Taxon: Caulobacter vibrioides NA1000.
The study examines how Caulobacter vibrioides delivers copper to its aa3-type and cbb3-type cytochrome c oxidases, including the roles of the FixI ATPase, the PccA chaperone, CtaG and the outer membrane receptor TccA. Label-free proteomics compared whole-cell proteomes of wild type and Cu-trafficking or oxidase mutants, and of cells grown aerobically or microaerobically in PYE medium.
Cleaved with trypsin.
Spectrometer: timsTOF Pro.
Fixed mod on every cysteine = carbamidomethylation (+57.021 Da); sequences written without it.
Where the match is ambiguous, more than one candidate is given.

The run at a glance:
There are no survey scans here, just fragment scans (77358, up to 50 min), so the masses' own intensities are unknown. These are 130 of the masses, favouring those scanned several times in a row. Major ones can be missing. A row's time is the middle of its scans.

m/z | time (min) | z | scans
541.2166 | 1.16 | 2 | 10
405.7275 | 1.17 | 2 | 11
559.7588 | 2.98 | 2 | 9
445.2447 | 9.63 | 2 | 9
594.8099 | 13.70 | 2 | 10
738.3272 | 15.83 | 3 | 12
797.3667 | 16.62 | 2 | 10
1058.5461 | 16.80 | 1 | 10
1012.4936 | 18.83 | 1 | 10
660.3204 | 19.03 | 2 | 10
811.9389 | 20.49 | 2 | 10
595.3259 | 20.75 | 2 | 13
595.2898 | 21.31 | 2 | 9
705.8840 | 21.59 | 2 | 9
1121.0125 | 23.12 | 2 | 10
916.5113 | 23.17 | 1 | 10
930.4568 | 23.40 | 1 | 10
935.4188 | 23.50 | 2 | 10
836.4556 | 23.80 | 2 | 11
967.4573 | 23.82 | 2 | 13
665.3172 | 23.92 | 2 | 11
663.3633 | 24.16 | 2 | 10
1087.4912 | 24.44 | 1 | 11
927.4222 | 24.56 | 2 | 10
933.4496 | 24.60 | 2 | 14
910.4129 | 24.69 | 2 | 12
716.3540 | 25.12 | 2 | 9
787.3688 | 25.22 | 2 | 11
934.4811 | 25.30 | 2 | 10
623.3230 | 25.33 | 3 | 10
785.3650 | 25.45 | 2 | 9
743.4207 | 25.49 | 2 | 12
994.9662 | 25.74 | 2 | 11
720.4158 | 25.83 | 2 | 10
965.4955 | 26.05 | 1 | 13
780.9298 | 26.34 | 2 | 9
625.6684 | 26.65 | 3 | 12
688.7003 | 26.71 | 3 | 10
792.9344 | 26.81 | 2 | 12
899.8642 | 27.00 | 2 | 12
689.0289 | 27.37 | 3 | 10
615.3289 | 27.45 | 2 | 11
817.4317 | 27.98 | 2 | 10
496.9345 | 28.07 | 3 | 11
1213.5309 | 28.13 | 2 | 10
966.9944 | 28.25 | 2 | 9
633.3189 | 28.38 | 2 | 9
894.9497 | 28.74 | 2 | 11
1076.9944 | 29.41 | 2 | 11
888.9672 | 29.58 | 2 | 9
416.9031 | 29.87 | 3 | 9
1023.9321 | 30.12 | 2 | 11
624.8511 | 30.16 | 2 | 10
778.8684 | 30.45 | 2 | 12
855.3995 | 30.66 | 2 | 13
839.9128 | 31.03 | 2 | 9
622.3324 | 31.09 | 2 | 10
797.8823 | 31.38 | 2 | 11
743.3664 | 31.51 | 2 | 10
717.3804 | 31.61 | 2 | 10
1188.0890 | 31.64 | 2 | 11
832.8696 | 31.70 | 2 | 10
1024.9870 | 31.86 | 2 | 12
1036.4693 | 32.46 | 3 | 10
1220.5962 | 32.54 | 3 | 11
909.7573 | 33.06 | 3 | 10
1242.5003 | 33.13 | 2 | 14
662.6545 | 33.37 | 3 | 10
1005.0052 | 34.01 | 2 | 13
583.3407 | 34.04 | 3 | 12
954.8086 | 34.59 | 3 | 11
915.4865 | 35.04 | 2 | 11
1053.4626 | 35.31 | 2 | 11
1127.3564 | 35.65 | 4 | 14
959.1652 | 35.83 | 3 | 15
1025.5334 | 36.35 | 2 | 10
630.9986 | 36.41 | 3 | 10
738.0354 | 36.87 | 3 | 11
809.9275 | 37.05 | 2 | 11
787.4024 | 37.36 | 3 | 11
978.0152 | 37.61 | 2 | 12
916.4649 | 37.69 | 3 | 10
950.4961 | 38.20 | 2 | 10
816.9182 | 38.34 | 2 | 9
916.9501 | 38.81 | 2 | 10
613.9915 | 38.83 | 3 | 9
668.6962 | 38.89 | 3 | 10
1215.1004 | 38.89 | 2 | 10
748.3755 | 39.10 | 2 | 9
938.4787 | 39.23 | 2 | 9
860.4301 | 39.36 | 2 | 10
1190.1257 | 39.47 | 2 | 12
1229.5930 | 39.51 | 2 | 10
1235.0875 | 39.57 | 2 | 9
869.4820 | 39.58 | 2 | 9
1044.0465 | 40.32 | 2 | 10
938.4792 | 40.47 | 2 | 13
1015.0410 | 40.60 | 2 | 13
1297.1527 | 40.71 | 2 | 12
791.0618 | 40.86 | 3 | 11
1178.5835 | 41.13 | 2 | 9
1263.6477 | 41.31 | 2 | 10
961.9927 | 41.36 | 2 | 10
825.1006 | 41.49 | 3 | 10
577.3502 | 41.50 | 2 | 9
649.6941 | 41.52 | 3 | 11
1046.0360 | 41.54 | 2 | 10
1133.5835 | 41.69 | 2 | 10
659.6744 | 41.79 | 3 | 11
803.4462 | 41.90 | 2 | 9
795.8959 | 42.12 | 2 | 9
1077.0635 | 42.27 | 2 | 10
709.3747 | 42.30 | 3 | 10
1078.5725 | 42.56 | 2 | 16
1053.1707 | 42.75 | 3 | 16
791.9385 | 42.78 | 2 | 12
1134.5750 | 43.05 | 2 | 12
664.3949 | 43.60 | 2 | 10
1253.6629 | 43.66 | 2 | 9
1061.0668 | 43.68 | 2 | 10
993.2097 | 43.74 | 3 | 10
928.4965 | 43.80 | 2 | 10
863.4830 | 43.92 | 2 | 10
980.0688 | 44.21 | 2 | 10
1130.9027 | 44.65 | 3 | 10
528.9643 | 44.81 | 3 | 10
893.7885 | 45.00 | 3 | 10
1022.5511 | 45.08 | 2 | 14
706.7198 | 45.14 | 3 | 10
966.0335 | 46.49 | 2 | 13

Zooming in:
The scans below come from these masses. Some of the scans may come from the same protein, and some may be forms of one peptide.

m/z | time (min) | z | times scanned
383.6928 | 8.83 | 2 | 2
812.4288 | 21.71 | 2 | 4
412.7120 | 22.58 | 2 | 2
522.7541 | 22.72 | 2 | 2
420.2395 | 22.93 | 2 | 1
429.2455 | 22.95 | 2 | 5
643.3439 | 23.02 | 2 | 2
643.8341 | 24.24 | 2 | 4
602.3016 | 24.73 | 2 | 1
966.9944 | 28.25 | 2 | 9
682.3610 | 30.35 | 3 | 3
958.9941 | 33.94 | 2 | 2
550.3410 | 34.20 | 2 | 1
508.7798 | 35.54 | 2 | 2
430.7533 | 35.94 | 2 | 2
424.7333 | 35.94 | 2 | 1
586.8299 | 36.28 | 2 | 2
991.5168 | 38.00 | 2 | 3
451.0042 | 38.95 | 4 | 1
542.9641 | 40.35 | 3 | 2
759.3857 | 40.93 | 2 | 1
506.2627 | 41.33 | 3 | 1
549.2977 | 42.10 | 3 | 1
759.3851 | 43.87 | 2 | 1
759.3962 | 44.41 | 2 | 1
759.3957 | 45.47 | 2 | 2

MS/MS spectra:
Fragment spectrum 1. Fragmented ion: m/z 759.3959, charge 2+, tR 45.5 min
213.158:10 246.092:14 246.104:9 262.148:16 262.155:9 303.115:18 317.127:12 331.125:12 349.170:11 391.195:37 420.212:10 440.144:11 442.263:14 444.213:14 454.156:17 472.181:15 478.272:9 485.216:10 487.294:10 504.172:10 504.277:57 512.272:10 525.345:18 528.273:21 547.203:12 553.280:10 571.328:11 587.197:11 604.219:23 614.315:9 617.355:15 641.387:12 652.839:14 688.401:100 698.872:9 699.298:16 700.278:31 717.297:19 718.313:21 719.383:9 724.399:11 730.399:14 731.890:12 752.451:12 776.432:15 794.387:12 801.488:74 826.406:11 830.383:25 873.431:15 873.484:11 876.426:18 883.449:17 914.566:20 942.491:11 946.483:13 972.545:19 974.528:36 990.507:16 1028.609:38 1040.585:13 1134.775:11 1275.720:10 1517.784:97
Peptide: GN[Deamidated]TSENLIALLESR (0.95)
Source protein: Small ribosomal subunit protein uS4 (rpsD, B8H053)
Peak assignments: 262.148 (y(2)) | 391.195 (y(3)) | 504.277 (y(4)) | 617.355 (y(5)) | 688.401 (y(6)) | 801.488 (y(7)) | 914.566 (y(8)) | 1028.609 (y(9)) | 604.219 (b(6)) | 717.297 (b(7)) | 830.383 (b(8)) | 587.197 (b(6)-NH3) | 699.298 (b(7)-H2O) | 700.278 (b(7)-NH3) | 246.104 (a(3)) | 1517.784 (precursor) | 331.125 (int(SEN))

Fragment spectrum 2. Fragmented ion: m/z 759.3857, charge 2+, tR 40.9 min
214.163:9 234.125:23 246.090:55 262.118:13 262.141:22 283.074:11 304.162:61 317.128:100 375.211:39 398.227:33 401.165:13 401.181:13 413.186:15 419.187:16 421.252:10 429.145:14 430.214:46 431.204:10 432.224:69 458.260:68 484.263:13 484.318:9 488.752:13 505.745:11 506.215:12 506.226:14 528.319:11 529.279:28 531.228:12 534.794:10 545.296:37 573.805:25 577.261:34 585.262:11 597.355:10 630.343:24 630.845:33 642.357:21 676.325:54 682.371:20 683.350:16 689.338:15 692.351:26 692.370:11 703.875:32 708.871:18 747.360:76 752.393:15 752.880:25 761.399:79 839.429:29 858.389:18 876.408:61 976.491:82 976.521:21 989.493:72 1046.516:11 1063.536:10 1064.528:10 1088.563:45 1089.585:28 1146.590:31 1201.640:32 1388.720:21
Peptide: NMALVLEAVASN[Deamidated]ER (0.99)
Source protein: Small ribosomal subunit protein uS4 (rpsD, B8H053)
Peak assignments: 304.162 (y(2)) | 419.187 (y(3)) | 506.226 (y(4)) | 577.261 (y(5)) | 676.325 (y(6)) | 747.360 (y(7)) | 876.408 (y(8)) | 989.493 (y(9)) | 1088.563 (y(10)) | 1201.640 (y(11)) | 246.090 (b(2)) | 317.128 (b(3)) | 430.214 (b(4)) | 529.279 (b(5)) | 642.357 (b(6)) | 401.181 (y(3)-H2O) | 858.389 (y(8)-H2O) | 413.186 (b(4)-NH3)

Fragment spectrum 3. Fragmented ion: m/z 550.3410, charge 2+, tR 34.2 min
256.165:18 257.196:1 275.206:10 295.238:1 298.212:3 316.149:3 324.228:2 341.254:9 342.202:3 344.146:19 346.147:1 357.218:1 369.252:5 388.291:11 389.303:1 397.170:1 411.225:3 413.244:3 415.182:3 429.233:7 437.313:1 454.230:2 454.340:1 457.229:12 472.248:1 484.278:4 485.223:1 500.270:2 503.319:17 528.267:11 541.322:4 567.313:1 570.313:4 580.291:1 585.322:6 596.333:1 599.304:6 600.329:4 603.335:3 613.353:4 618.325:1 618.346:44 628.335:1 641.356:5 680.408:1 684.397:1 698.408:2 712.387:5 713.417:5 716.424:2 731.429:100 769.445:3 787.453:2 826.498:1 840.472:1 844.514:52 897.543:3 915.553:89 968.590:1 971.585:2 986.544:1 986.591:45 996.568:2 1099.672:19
Peptide: LAAILDDLKK (0.99)
Source protein: Molybdopterin-guanine dinucleotide biosynthesis protein A (CCNA_02098, A0A0H3C9I1)
Peak assignments: 275.206 (y(2)) | 388.291 (y(3)) | 503.319 (y(4)) | 618.346 (y(5)) | 731.429 (y(6)) | 844.514 (y(7)) | 915.553 (y(8)) | 986.591 (y(9)) | 256.165 (b(3)) | 369.252 (b(4)) | 712.387 (b(7)) | 257.196 (y(2)-H2O) | 600.329 (y(5)-H2O) | 713.417 (y(6)-H2O) | 357.218 (y(6)-H2O++) | 826.498 (y(7)-H2O) | 897.543 (y(8)-H2O) | 341.254 (a(4)) | 684.397 (a(7)) | 1099.672 (precursor) | 298.212 (int(AIL)) | 342.202 (int(ILD)) | 344.146 (int(LDD)) | 457.229 (int(ILDD))

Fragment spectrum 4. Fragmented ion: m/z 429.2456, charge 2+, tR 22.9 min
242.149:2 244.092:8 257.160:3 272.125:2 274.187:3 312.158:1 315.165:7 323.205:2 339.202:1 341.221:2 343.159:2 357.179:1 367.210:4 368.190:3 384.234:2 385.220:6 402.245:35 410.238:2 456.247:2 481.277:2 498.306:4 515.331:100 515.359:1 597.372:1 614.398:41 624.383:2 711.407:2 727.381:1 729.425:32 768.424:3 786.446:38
Peptide: AGDVIQVR (0.99)
Source protein: Small ribosomal subunit protein uS4 (rpsD, B8H053)
Peak assignments: 274.187 (y(2)) | 402.245 (y(3)) | 515.331 (y(4)) | 614.398 (y(5)) | 729.425 (y(6)) | 786.446 (y(7)) | 244.092 (b(3)) | 343.159 (b(4)) | 456.247 (b(5)) | 257.160 (y(2)-NH3) | 384.234 (y(3)-H2O) | 385.220 (y(3)-NH3) | 498.306 (y(4)-NH3) | 597.372 (y(5)-NH3) | 711.407 (y(6)-H2O) | 315.165 (a(4)) | 242.149 (int(IQ)) | 272.125 (int(GDV)) | 341.221 (int(VIQ))

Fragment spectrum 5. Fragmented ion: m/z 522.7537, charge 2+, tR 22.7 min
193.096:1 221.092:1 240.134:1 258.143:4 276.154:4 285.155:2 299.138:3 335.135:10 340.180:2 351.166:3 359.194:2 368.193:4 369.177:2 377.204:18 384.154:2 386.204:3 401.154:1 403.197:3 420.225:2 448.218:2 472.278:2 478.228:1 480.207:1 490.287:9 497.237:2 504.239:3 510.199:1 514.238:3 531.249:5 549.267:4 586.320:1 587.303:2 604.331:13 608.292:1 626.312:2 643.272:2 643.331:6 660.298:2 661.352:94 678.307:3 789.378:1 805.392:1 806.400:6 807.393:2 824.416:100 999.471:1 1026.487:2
Peptide: GYYGNLTEK (0.99)
Source protein: Small ribosomal subunit protein uS4 (rpsD, B8H053)
Peak assignments: 276.154 (y(2)) | 377.204 (y(3)) | 490.287 (y(4)) | 604.331 (y(5)) | 661.352 (y(6)) | 824.416 (y(7)) | 221.092 (b(2)) | 384.154 (b(3)) | 258.143 (y(2)-H2O) | 359.194 (y(3)-H2O) | 472.278 (y(4)-H2O) | 586.320 (y(5)-H2O) | 587.303 (y(5)-NH3) | 806.400 (y(7)-H2O) | 807.393 (y(7)-NH3) | 193.096 (a(2)) | 514.238 (precursor-NH3++) | 285.155 (int(GNL)) | 335.135 (int(YGN)) | 386.204 (int(GNLT)) | 448.218 (int(YGNL))

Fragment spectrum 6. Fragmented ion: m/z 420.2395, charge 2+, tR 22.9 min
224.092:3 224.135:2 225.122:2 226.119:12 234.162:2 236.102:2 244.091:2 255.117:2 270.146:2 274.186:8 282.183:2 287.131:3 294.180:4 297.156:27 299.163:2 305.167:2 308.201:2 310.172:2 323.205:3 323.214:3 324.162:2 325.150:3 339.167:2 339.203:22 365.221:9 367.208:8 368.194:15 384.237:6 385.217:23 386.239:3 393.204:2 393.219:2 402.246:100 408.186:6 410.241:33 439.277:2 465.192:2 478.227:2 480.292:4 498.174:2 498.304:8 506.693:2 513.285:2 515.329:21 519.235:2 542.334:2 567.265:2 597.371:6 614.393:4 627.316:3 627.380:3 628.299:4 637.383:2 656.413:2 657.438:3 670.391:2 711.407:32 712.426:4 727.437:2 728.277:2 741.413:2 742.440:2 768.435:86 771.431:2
Relative to scan 4, the neutral mass is about 18.01 Da lighter. Shared peaks include that scan's y(2), y(3), y(4) and y(5). Shifted by that mass: that scan's b(4) to 325.150, y(6) to 711.407, y(7) to 768.435.
Peptide: AGD[Dehydrated]VIQVR (0.90)
Source protein: Small ribosomal subunit protein uS4 (rpsD, B8H053)
Peak assignments: 274.186 (y(2)) | 402.246 (y(3)) | 515.329 (y(4)) | 614.393 (y(5)) | 711.407 (y(6)) | 768.435 (y(7)) | 325.150 (b(4)) | 384.237 (y(3)-H2O) | 385.217 (y(3)-NH3) | 498.304 (y(4)-NH3) | 597.371 (y(5)-NH3) | 297.156 (a(4))

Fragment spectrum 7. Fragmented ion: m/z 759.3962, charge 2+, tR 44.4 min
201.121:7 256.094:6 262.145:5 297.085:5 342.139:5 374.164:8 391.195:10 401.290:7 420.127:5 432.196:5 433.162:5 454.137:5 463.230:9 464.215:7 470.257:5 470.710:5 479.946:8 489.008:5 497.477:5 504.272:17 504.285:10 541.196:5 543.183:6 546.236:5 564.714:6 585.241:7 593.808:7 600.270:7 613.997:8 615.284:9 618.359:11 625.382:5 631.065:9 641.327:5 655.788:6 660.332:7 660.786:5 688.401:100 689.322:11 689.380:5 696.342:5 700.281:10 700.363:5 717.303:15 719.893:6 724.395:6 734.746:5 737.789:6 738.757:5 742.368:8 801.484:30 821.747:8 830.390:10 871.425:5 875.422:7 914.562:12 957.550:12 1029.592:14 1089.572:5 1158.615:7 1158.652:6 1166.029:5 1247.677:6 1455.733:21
The same precursor as scan 1. A modification may sit on another residue here, which would move the fragments between the two sites. Shared peaks include that scan's b(7), b(8), y(3), y(4), y(6), y(7) and y(8).
Peptide: GNTSEN[Deamidated]LIALLESR (0.98)
Source protein: Small ribosomal subunit protein uS4 (rpsD, B8H053)
Peak assignments: 391.195 (y(3)) | 504.272 (y(4)) | 688.401 (y(6)) | 801.484 (y(7)) | 914.562 (y(8)) | 1029.592 (y(9)) | 1158.652 (y(10)) | 717.303 (b(7)) | 830.390 (b(8)) | 374.164 (y(3)-NH3) | 256.094 (b(3)-NH3) | 342.139 (b(4)-H2O) | 700.281 (b(7)-NH3)

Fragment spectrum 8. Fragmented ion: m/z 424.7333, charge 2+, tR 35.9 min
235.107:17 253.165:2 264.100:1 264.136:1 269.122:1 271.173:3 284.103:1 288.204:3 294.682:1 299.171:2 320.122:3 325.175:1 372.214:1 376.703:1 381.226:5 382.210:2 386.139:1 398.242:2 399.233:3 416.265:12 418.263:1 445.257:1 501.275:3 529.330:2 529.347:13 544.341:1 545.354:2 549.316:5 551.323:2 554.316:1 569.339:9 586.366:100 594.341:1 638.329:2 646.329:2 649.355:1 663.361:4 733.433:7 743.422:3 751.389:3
Peptide: DFGLQLR (0.99)
Source protein: Small ribosomal subunit protein uS4 (rpsD, B8H053)
Peak assignments: 288.204 (y(2)) | 416.265 (y(3)) | 529.347 (y(4)) | 586.366 (y(5)) | 733.433 (y(6)) | 320.122 (b(3)) | 271.173 (y(2)-NH3) | 399.233 (y(3)-NH3) | 569.339 (y(5)-NH3) | 235.107 (a(2)) | 299.171 (int(GLQ))

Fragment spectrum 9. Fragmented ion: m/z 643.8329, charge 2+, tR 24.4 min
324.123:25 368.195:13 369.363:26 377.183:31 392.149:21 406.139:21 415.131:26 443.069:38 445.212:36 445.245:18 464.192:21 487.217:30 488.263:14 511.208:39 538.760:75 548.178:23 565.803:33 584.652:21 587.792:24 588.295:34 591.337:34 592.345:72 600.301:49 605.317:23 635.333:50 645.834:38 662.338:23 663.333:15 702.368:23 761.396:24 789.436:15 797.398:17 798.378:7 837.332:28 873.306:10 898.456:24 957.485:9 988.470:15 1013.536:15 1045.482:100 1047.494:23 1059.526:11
Peptide: LKGYYGN[Deamidated]LTEK (0.95)
Source protein: Small ribosomal subunit protein uS4 (rpsD, B8H053)
Peak assignments: 605.317 (y(5)) | 662.338 (y(6)) | 988.470 (y(8)) | 1045.482 (y(9)) | 797.398 (b(7)) | 588.295 (y(5)-NH3) | 445.245 (b(4)-NH3) | 635.333 (precursor-NH3++)

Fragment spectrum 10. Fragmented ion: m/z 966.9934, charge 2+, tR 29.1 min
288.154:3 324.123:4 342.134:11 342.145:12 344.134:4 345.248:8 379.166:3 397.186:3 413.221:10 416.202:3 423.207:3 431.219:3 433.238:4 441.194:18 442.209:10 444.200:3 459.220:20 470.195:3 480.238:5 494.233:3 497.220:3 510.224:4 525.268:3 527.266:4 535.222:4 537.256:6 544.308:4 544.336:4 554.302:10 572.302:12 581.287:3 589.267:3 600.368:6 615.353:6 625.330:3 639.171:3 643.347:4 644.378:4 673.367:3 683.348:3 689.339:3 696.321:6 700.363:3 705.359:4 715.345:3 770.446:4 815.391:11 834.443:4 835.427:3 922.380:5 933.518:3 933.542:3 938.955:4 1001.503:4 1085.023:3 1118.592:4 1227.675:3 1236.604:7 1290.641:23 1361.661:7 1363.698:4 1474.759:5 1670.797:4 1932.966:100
Peptide: NGSTVIAGDGQVSM[Oxidation]GPTVVK (0.90)
Source protein: ATP-dependent protease subunit HslV (hslV, Q9A239)
Peak assignments: 345.248 (y(3)) | 600.368 (y(6)) | 834.443 (y(8)) | 933.518 (y(9)) | 1118.592 (y(11)) | 1290.641 (y(13)) | 1361.661 (y(14)) | 1474.759 (y(15)) | 459.220 (b(5)) | 572.302 (b(6)) | 643.347 (b(7)) | 700.363 (b(8)) | 815.391 (b(9)) | 770.446 (y(8)-CH4SO) | 342.145 (b(4)-H2O) | 554.302 (b(6)-H2O) | 625.330 (b(7)-H2O) | 683.348 (b(8)-NH3) | 1670.797 (b(18)-NH3) | 544.308 (a(6)) | 1932.966 (precursor) | 288.154 (int(STV))

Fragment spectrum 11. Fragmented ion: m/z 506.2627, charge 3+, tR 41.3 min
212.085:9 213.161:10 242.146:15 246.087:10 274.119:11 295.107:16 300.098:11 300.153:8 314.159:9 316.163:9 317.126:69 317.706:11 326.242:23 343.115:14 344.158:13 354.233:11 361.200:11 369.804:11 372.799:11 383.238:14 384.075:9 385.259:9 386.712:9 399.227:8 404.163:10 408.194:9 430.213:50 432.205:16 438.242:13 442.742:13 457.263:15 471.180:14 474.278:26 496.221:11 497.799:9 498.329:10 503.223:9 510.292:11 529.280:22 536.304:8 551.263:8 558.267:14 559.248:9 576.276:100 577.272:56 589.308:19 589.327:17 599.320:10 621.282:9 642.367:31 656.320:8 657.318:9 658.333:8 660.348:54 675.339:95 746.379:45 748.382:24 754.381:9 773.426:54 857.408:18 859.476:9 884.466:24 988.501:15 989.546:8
Relative to scan 2, this peptide measures about 0.99 Da lighter. The peaks in common include that scan's b(2), b(3), b(4), b(5) and b(6). Moved by the same mass: scan 2's y(5) to 576.276, y(6) to 675.339, y(7) to 746.379, y(9) to 988.501.
Peptide: NMALVLEAVASNER (0.99)
Source protein: Small ribosomal subunit protein uS4 (rpsD, B8H053)
Peak assignments: 576.276 (y(5)) | 675.339 (y(6)) | 746.379 (y(7)) | 988.501 (y(9)) | 246.087 (b(2)) | 317.126 (b(3)) | 430.213 (b(4)) | 529.280 (b(5)) | 642.367 (b(6)) | 558.267 (y(5)-H2O) | 559.248 (y(5)-NH3) | 857.408 (y(8)-H2O) | 300.098 (b(3)-NH3) | 754.381 (b(7)-NH3) | 213.161 (int(LV)) | 326.242 (int(LVL))

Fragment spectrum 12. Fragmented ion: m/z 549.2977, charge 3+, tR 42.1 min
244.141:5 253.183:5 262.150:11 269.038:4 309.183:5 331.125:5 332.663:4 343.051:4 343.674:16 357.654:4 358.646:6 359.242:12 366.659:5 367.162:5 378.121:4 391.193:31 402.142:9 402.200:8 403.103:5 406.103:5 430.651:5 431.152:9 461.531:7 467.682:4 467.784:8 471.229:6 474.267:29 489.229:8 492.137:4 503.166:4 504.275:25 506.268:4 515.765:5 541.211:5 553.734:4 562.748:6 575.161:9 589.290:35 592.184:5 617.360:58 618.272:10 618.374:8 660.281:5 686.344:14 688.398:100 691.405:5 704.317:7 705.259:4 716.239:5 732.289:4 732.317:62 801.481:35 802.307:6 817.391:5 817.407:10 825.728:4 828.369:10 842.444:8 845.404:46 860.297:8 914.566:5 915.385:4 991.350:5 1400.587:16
Compared with scan 7, the neutral mass is about 128.09 Da heavier. Shared peaks include scan 7's y(3), y(4), y(6), y(7) and y(8). Moved by the same mass: that scan's b(7) to 845.404 (b(8) here).
Peptide: KGN[Deamidated]TSENLIALLESR (0.95)
Source protein: Small ribosomal subunit protein uS4 (rpsD, B8H053)
Peak assignments: 262.150 (y(2)) | 391.193 (y(3)) | 504.275 (y(4)) | 617.360 (y(5)) | 309.183 (y(5)++) | 688.398 (y(6)) | 801.481 (y(7)) | 914.566 (y(8)) | 402.200 (b(4)) | 489.229 (b(5)) | 618.272 (b(6)) | 732.317 (b(7)) | 366.659 (b(7)++) | 845.404 (b(8)) | 244.141 (y(2)-H2O) | 357.654 (b(7)-H2O++) | 828.369 (b(8)-NH3) | 471.229 (b(9)-NH3++) | 704.317 (a(7)) | 817.407 (a(8)) | 331.125 (int(SEN))

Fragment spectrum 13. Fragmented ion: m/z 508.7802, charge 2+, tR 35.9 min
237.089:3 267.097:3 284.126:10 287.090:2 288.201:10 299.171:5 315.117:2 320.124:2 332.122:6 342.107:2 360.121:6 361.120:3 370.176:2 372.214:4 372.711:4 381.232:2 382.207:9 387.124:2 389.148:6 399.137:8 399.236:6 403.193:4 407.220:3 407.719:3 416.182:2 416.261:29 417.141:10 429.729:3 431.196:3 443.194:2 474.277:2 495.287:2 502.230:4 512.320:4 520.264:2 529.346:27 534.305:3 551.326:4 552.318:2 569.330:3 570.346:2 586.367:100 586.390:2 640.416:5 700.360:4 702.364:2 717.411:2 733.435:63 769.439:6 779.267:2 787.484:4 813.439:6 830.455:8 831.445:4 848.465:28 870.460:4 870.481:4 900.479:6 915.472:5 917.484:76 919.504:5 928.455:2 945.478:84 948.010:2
Compared with scan 8, this peptide measures about 168.09 Da heavier. Recurring here: scan 8's y(2), y(3), y(4), y(5) and y(6).
Peptide: VS[Dehydrated]DFGLQLR (0.90)
Source protein: Small ribosomal subunit protein uS4 (rpsD, B8H053)
Peak assignments: 288.201 (y(2)) | 416.261 (y(3)) | 529.346 (y(4)) | 586.367 (y(5)) | 733.435 (y(6)) | 848.465 (y(7)) | 917.484 (y(8)) | 284.126 (b(3)) | 431.196 (b(4)) | 399.236 (y(3)-NH3) | 512.320 (y(4)-NH3) | 830.455 (y(7)-H2O) | 299.171 (int(GLQ)) | 320.124 (int(DFG)) | 332.122 (int(S[Dehydrated]DF)) | 389.148 (int(S[Dehydrated]DFG))

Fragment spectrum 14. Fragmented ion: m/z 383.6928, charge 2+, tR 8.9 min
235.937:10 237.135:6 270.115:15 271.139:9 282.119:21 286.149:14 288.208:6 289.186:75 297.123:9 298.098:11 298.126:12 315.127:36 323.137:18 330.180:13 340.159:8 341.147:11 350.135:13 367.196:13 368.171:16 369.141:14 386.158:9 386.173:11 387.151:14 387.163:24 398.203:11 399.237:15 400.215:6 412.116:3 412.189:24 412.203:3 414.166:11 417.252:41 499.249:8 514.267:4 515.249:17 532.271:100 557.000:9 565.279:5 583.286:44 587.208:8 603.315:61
Peptide: YADQAAK (0.95)
Source protein: Molybdopterin-guanine dinucleotide biosynthesis protein A (CCNA_02098, A0A0H3C9I1)
Peak assignments: 289.186 (y(3)) | 417.252 (y(4)) | 532.271 (y(5)) | 603.315 (y(6)) | 350.135 (b(3)) | 399.237 (y(4)-H2O) | 400.215 (y(4)-NH3) | 514.267 (y(5)-H2O) | 515.249 (y(5)-NH3) | 271.139 (int(QAA))

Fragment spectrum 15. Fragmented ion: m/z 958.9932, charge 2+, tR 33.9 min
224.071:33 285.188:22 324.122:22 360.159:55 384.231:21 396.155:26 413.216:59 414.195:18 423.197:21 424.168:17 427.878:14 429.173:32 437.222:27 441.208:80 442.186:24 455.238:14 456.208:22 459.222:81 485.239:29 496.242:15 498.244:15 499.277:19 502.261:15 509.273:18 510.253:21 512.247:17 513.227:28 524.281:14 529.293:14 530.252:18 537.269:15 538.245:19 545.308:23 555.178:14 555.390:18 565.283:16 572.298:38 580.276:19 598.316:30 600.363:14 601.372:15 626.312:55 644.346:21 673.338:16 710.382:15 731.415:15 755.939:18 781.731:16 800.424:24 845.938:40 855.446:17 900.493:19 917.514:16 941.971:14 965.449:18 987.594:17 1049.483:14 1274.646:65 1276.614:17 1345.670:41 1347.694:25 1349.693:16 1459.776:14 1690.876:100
Compared with scan 10, the neutral mass is about 16.00 Da lighter. Shared peaks include that scan's b(5), b(6) and y(6). Shifted by that mass: that scan's y(9) to 917.514, y(13) to 1274.646, y(14) to 1345.670.
Peptide: NGSTVIAGDGQVSMGPTVVK (0.90)
Source protein: ATP-dependent protease subunit HslV (hslV, Q9A239)
Peak assignments: 600.363 (y(6)) | 731.415 (y(7)) | 917.514 (y(9)) | 1274.646 (y(13)) | 1345.670 (y(14)) | 673.338 (y(14)++) | 360.159 (b(4)) | 459.222 (b(5)) | 572.298 (b(6)) | 800.424 (y(8)-H2O) | 900.493 (y(9)-NH3) | 441.208 (b(5)-H2O) | 442.186 (b(5)-NH3) | 626.312 (b(7)-NH3)

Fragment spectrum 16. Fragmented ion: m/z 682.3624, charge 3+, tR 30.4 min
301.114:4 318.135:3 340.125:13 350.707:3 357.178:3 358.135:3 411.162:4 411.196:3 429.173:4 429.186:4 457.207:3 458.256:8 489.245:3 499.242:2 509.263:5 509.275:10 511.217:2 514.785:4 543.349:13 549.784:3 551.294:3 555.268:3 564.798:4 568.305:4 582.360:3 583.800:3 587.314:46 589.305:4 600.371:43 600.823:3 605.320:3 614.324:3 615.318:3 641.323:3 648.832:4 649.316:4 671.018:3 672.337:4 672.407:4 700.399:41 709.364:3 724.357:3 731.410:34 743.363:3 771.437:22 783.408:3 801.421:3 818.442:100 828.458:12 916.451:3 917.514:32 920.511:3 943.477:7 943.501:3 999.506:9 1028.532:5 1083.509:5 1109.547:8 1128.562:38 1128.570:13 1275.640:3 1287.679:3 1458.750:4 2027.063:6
Against scan 15, this peptide measures about 128.09 Da heavier. Recurring here: that scan's y(6), y(7) and y(9). Moved by the same mass: scan 15's b(5) to 587.314 (b(6) here), b(6) to 700.399 (b(7) here).
Peptide: KNGSTVIAGDGQVSMGPTVVK (0.99)
Source protein: ATP-dependent protease subunit HslV (hslV, Q9A239)
Peak assignments: 543.349 (y(5)) | 600.371 (y(6)) | 731.410 (y(7)) | 818.442 (y(8)) | 917.514 (y(9)) | 1458.750 (y(15)) | 587.314 (b(6)) | 700.399 (b(7)) | 350.707 (b(7)++) | 771.437 (b(8)) | 828.458 (b(9)) | 943.477 (b(10)) | 1128.562 (b(12)) | 614.324 (b(13)++) | 582.360 (y(6)-H2O) | 801.421 (y(8)-NH3) | 1028.532 (y(10)-NH3) | 605.320 (b(13)-H2O++) | 648.832 (b(14)-H2O++) | 649.316 (b(14)-NH3++) | 743.363 (b(16)-NH3++) | 672.407 (a(7)) | 301.114 (int(DGQ)) | 357.178 (int(IAGD)) | 358.135 (int(GDGQ))

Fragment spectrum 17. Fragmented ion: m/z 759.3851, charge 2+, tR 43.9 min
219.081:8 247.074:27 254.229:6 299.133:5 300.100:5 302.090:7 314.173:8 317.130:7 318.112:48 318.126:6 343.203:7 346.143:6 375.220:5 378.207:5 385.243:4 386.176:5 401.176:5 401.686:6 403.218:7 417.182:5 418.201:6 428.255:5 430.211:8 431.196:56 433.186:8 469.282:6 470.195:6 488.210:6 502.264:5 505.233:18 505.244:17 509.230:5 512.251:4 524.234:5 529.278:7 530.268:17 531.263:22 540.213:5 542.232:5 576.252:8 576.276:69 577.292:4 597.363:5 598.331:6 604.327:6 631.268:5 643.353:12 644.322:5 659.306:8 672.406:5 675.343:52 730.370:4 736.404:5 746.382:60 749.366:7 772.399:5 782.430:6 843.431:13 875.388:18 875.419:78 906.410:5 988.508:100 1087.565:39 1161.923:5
Against scan 11, the neutral mass is about 0.99 Da heavier. Shared peaks include that scan's y(5), y(6), y(7) and y(9). Moved by the same mass: scan 11's b(2) to 247.074, b(3) to 318.112, b(4) to 431.196, b(5) to 530.268, b(6) to 643.353.
Peptide: N[Deamidated]MALVLEAVASNER (0.99)
Source protein: Small ribosomal subunit protein uS4 (rpsD, B8H053)
Peak assignments: 418.201 (y(3)) | 505.233 (y(4)) | 576.276 (y(5)) | 675.343 (y(6)) | 746.382 (y(7)) | 875.419 (y(8)) | 988.508 (y(9)) | 1087.565 (y(10)) | 247.074 (b(2)) | 318.112 (b(3)) | 431.196 (b(4)) | 530.268 (b(5)) | 643.353 (b(6)) | 772.399 (b(7)) | 843.431 (b(8)) | 401.176 (y(3)-NH3) | 488.210 (y(4)-NH3) | 300.100 (b(3)-H2O) | 512.251 (b(5)-H2O) | 219.081 (a(2)) | 314.173 (int(LEA))

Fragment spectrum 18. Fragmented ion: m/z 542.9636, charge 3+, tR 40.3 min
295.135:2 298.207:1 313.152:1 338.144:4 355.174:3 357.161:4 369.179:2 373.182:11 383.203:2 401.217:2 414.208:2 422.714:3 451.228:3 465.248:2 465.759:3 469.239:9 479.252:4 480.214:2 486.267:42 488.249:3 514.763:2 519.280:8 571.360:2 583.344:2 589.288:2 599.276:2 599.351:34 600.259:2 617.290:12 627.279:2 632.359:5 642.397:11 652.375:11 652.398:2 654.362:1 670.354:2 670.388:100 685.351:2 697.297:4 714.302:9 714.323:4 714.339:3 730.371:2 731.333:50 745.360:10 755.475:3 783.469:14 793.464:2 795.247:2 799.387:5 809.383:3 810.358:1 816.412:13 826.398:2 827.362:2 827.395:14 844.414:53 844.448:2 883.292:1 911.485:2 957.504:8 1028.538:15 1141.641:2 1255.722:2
Peptide: KGNTSENLIALLES[Dehydrated]R (0.55) / KGNTSENLIALLE[Dehydrated]SR (0.30)
Source protein: Small ribosomal subunit protein uS4 (rpsD, B8H053)
Peak assignments (first sequence): 373.182 (y(3)) | 486.267 (y(4)) | 599.351 (y(5)) | 670.388 (y(6)) | 783.469 (y(7)) | 401.217 (b(4)) | 488.249 (b(5)) | 617.290 (b(6)) | 731.333 (b(7)) | 844.414 (b(8)) | 422.714 (b(8)++) | 957.504 (b(9)) | 479.252 (b(9)++) | 1028.538 (b(10)) | 514.763 (b(10)++) | 1141.641 (b(11)) | 355.174 (y(3)-H2O) | 469.239 (y(4)-NH3) | 652.375 (y(6)-H2O) | 383.203 (b(4)-H2O) | 599.276 (b(6)-H2O) | 600.259 (b(6)-NH3) | 714.302 (b(7)-NH3) | 357.161 (b(7)-H2O++) | 826.398 (b(8)-H2O) | 827.395 (b(8)-NH3)

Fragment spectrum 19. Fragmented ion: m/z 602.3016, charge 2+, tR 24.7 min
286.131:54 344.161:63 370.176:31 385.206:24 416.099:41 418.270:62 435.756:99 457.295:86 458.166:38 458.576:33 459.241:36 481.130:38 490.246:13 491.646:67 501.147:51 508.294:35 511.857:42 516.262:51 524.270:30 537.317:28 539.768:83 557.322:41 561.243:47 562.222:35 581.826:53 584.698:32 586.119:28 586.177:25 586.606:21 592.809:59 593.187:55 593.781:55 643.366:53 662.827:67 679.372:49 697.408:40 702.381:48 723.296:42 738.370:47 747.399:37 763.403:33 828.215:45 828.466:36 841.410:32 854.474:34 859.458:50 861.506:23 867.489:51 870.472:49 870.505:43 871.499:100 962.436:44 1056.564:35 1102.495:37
Peptide: M[Oxidation]GENLWGRPK (0.90)
Source protein: Small ribosomal subunit protein uS4 (rpsD, B8H053)
Peak assignments: 457.295 (y(4)) | 643.366 (y(5)) | 870.505 (y(7)) | 435.756 (y(7)++) | 1056.564 (y(9)) | 561.243 (b(5))

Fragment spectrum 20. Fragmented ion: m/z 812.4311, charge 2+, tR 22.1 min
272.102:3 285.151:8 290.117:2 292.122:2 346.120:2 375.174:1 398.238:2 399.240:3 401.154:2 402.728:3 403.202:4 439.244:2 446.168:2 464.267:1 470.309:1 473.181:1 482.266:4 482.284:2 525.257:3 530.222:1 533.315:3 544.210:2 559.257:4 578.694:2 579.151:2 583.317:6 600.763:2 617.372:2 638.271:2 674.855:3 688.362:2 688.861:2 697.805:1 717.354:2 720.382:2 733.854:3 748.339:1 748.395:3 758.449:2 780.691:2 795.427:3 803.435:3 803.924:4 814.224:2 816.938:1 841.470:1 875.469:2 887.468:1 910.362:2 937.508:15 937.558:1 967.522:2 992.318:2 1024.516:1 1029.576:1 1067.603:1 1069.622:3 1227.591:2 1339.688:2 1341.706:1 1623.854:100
Peptide: VQGIKLYM[Oxidation]DGALGSR (0.60)
Source protein: Metal-dependent hydrolase (CCNA_00695, A0A0H3C7L1), if the peptide is right
Peak assignments: 1339.688 (y(12)) | 285.151 (b(3)) | 398.238 (b(4)) | 803.435 (precursor-H2O++) | 803.924 (precursor-NH3++) | 1623.854 (precursor)

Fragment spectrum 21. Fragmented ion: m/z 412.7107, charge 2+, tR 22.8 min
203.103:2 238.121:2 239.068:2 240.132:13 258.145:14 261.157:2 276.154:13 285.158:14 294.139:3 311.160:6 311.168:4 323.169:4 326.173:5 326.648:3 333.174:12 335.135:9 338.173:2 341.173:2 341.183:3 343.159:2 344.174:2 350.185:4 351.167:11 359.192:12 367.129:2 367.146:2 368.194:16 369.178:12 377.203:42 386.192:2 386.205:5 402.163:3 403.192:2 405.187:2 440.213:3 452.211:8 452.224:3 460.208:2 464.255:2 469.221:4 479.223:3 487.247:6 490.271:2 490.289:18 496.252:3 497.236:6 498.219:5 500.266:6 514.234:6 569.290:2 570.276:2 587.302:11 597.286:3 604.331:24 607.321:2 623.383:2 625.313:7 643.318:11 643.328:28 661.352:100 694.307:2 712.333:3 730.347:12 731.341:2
Against scan 5, this peptide measures about 220.09 Da lighter. The peaks in common include that scan's y(2), y(3), y(4), y(5) and y(6).
Peptide: YGNLTEK (0.99)
Source protein: Small ribosomal subunit protein uS4 (rpsD, B8H053)
Peak assignments: 276.154 (y(2)) | 377.203 (y(3)) | 490.289 (y(4)) | 604.331 (y(5)) | 661.352 (y(6)) | 335.135 (b(3)) | 258.145 (y(2)-H2O) | 359.192 (y(3)-H2O) | 587.302 (y(5)-NH3) | 285.158 (int(GNL)) | 386.205 (int(GNLT))

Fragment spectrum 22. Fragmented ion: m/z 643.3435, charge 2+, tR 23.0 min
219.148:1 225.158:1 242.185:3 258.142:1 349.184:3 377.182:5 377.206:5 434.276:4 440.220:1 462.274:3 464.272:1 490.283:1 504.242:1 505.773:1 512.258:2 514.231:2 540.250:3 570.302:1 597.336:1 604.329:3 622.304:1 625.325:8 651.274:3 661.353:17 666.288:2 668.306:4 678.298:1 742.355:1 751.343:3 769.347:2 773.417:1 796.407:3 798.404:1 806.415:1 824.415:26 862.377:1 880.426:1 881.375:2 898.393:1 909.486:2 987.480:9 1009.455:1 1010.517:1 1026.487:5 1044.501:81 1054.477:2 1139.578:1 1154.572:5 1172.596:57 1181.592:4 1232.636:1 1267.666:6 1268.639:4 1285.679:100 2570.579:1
Compared with scan 9, this peptide measures about 0.98 Da lighter. Moved by the same mass: that scan's b(7) to 796.407, y(5) to 604.329, y(6) to 661.353, y(8) to 987.480, y(9) to 1044.501.
Peptide: LKGYYGNLTEK (0.99)
Source protein: Small ribosomal subunit protein uS4 (rpsD, B8H053)
Peak assignments: 377.206 (y(3)) | 490.283 (y(4)) | 604.329 (y(5)) | 661.353 (y(6)) | 824.415 (y(7)) | 987.480 (y(8)) | 1044.501 (y(9)) | 1172.596 (y(10)) | 242.185 (b(2)) | 462.274 (b(4)) | 625.325 (b(5)) | 796.407 (b(7)) | 909.486 (b(8)) | 1010.517 (b(9)) | 505.773 (b(9)++) | 1139.578 (b(10)) | 258.142 (y(2)-H2O) | 806.415 (y(7)-H2O) | 1026.487 (y(9)-H2O) | 514.231 (y(9)-NH3++) | 1154.572 (y(10)-H2O) | 225.158 (b(2)-NH3) | 434.276 (a(4)) | 597.336 (a(5)) | 1285.679 (precursor)

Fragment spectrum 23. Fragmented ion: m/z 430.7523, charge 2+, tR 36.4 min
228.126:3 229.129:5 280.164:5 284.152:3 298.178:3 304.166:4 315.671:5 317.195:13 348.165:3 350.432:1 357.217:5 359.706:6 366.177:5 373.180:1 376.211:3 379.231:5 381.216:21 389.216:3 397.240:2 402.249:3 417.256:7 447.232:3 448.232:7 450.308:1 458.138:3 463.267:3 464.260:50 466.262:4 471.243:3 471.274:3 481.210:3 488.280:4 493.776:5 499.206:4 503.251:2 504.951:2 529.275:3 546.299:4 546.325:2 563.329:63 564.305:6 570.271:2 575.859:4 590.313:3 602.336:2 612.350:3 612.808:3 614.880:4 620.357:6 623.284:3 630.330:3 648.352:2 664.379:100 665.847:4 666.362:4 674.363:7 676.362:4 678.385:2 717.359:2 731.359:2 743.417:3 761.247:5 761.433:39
Peptide: VPTVFAAR (0.99)
Source protein: Small ribosomal subunit protein uS4 (rpsD, B8H053)
Peak assignments: 317.195 (y(3)) | 464.260 (y(4)) | 563.329 (y(5)) | 664.379 (y(6)) | 761.433 (y(7)) | 381.216 (y(7)++) | 298.178 (b(3)) | 397.240 (b(4)) | 229.129 (y(2)-NH3) | 447.232 (y(4)-NH3) | 546.299 (y(5)-NH3) | 743.417 (y(7)-H2O) | 280.164 (b(3)-H2O) | 379.231 (b(4)-H2O) | 389.216 (int(VFAA))

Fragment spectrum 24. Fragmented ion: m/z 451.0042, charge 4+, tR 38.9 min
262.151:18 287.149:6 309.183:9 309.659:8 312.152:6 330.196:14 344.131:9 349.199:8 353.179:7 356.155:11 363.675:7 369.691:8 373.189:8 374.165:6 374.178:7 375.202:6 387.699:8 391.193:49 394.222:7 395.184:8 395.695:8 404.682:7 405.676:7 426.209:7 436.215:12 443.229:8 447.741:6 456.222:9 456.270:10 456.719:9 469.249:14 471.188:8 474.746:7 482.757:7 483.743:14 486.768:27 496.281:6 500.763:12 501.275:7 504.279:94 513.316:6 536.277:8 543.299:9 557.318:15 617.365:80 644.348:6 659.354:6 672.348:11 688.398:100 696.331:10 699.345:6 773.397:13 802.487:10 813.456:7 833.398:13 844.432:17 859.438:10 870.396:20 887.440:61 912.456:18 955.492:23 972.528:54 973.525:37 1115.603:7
Compared with scan 12, this peptide measures about 155.12 Da heavier. Recurring here: that scan's y(2), y(3), y(4), y(5), y(5)++ and y(6). Shifted by that mass: scan 12's b(4) to 557.318 (b(5) here), b(5) to 644.348 (b(6) here), b(6) to 773.397 (b(7) here), b(7) to 887.440 (b(8) here).
Peptide: RKGNTSENLIALLESR (0.99)
Source protein: Small ribosomal subunit protein uS4 (rpsD, B8H053)
Peak assignments: 262.151 (y(2)) | 391.193 (y(3)) | 504.279 (y(4)) | 617.365 (y(5)) | 309.183 (y(5)++) | 688.398 (y(6)) | 456.270 (b(4)) | 557.318 (b(5)) | 644.348 (b(6)) | 773.397 (b(7)) | 887.440 (b(8)) | 500.763 (b(9)++) | 373.189 (y(3)-H2O) | 374.165 (y(3)-NH3) | 870.396 (b(8)-NH3) | 859.438 (a(8))

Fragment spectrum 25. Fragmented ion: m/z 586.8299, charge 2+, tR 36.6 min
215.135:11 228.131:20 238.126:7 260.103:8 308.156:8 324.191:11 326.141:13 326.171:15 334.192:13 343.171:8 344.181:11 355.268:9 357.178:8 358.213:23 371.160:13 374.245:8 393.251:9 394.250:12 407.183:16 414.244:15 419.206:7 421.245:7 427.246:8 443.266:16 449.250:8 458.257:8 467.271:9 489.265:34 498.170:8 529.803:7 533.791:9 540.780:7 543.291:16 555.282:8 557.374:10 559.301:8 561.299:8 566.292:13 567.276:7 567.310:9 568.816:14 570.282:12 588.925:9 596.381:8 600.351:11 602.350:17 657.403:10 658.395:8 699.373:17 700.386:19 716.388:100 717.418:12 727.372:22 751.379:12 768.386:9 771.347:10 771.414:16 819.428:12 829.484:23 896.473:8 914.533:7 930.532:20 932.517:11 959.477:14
Peptide: ELTLNLDQVK (0.99)
Source protein: Metal-dependent hydrolase (CCNA_00695, A0A0H3C7L1)
Peak assignments: 374.245 (y(3)) | 489.265 (y(4)) | 602.350 (y(5)) | 716.388 (y(6)) | 829.484 (y(7)) | 930.532 (y(8)) | 344.181 (b(3)) | 699.373 (y(6)-NH3) | 326.171 (b(3)-H2O) | 215.135 (a(2)) | 357.178 (int(LDQ))

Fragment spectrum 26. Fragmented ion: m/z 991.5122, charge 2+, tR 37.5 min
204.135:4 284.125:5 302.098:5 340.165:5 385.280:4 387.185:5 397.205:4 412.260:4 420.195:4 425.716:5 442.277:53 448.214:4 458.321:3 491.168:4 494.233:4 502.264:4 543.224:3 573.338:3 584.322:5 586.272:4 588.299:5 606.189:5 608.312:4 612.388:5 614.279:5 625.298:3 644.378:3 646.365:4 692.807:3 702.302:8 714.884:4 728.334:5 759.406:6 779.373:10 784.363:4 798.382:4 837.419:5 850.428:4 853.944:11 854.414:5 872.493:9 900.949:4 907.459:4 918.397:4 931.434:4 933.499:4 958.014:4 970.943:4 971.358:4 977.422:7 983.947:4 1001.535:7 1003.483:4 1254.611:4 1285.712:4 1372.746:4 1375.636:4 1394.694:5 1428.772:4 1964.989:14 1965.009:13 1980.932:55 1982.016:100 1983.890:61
Peptide: LYYNGSVGGQAIM[Oxidation]GIPAVR (0.90)
Source protein: Molybdopterin-guanine dinucleotide biosynthesis protein A (CCNA_02098, A0A0H3C9I1)
Peak assignments: 442.277 (y(4)) | 612.388 (y(6)) | 759.406 (y(7)) | 872.493 (y(8)) | 1428.772 (y(15)) | 714.884 (y(15)++) | 854.414 (b(8)) | 779.373 (b(7)-H2O) | 1982.016 (precursor)

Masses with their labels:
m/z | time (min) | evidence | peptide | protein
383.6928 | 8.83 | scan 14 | YADQAAK | Molybdopterin-guanine dinucleotide biosynthesis protein A (A0A0H3C9I1)
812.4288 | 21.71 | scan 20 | VQGIKLYM[Oxidation]DGALGSR (uncertain) | Metal-dependent hydrolase (A0A0H3C7L1), if the peptide is right
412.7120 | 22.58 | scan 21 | YGNLTEK | rpsD
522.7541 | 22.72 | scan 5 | GYYGNLTEK | rpsD
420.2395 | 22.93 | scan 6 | AGD[Dehydrated]VIQVR | rpsD
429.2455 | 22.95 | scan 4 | AGDVIQVR | rpsD
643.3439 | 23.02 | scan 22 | LKGYYGNLTEK | rpsD
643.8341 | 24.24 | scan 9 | LKGYYGN[Deamidated]LTEK | rpsD
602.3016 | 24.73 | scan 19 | M[Oxidation]GENLWGRPK | rpsD
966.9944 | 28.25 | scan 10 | NGSTVIAGDGQVSM[Oxidation]GPTVVK | hslV
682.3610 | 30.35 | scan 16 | KNGSTVIAGDGQVSMGPTVVK | hslV
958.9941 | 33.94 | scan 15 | NGSTVIAGDGQVSMGPTVVK | hslV
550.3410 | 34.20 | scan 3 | LAAILDDLKK | Molybdopterin-guanine dinucleotide biosynthesis protein A (A0A0H3C9I1)
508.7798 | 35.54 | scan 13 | VS[Dehydrated]DFGLQLR | rpsD
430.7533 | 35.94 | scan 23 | VPTVFAAR | rpsD
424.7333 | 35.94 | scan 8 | DFGLQLR | rpsD
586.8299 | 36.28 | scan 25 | ELTLNLDQVK | Metal-dependent hydrolase (A0A0H3C7L1)
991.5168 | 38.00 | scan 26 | LYYNGSVGGQAIM[Oxidation]GIPAVR | Molybdopterin-guanine dinucleotide biosynthesis protein A (A0A0H3C9I1)
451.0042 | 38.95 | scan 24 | RKGNTSENLIALLESR | rpsD
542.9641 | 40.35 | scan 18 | KGNTSENLIALLES[Dehydrated]R (site uncertain) | rpsD
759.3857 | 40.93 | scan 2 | NMALVLEAVASN[Deamidated]ER | rpsD
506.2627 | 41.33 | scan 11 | NMALVLEAVASNER | rpsD
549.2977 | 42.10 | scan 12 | KGN[Deamidated]TSENLIALLESR | rpsD
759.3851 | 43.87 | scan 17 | N[Deamidated]MALVLEAVASNER | rpsD
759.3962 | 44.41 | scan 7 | GNTSEN[Deamidated]LIALLESR | rpsD
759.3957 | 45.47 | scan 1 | GN[Deamidated]TSENLIALLESR | rpsD

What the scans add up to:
- Scans 1, 2, 4, 5, 6, 7, 8, 9, 11, 12, 13, 17, 18, 19, 21, 22, 23 and 24: 12 peptides of Small ribosomal subunit protein uS4 (rpsD, B8H053). These scans cover residues 15-24, 45-53, 58-68, 80-95, 106-113, 137-144 and 149-162 of its 205 residues.
- Scans 3, 14 and 26: 3 peptides of Molybdopterin-guanine dinucleotide biosynthesis protein A (CCNA_02098, A0A0H3C9I1). These scans cover residues 56-65, 165-171 and 179-197 of its 298 residues.
- Scans 10, 15 and 16: 2 peptides of ATP-dependent protease subunit HslV (hslV, Q9A239). These scans cover residues 21-41 of its 188 residues.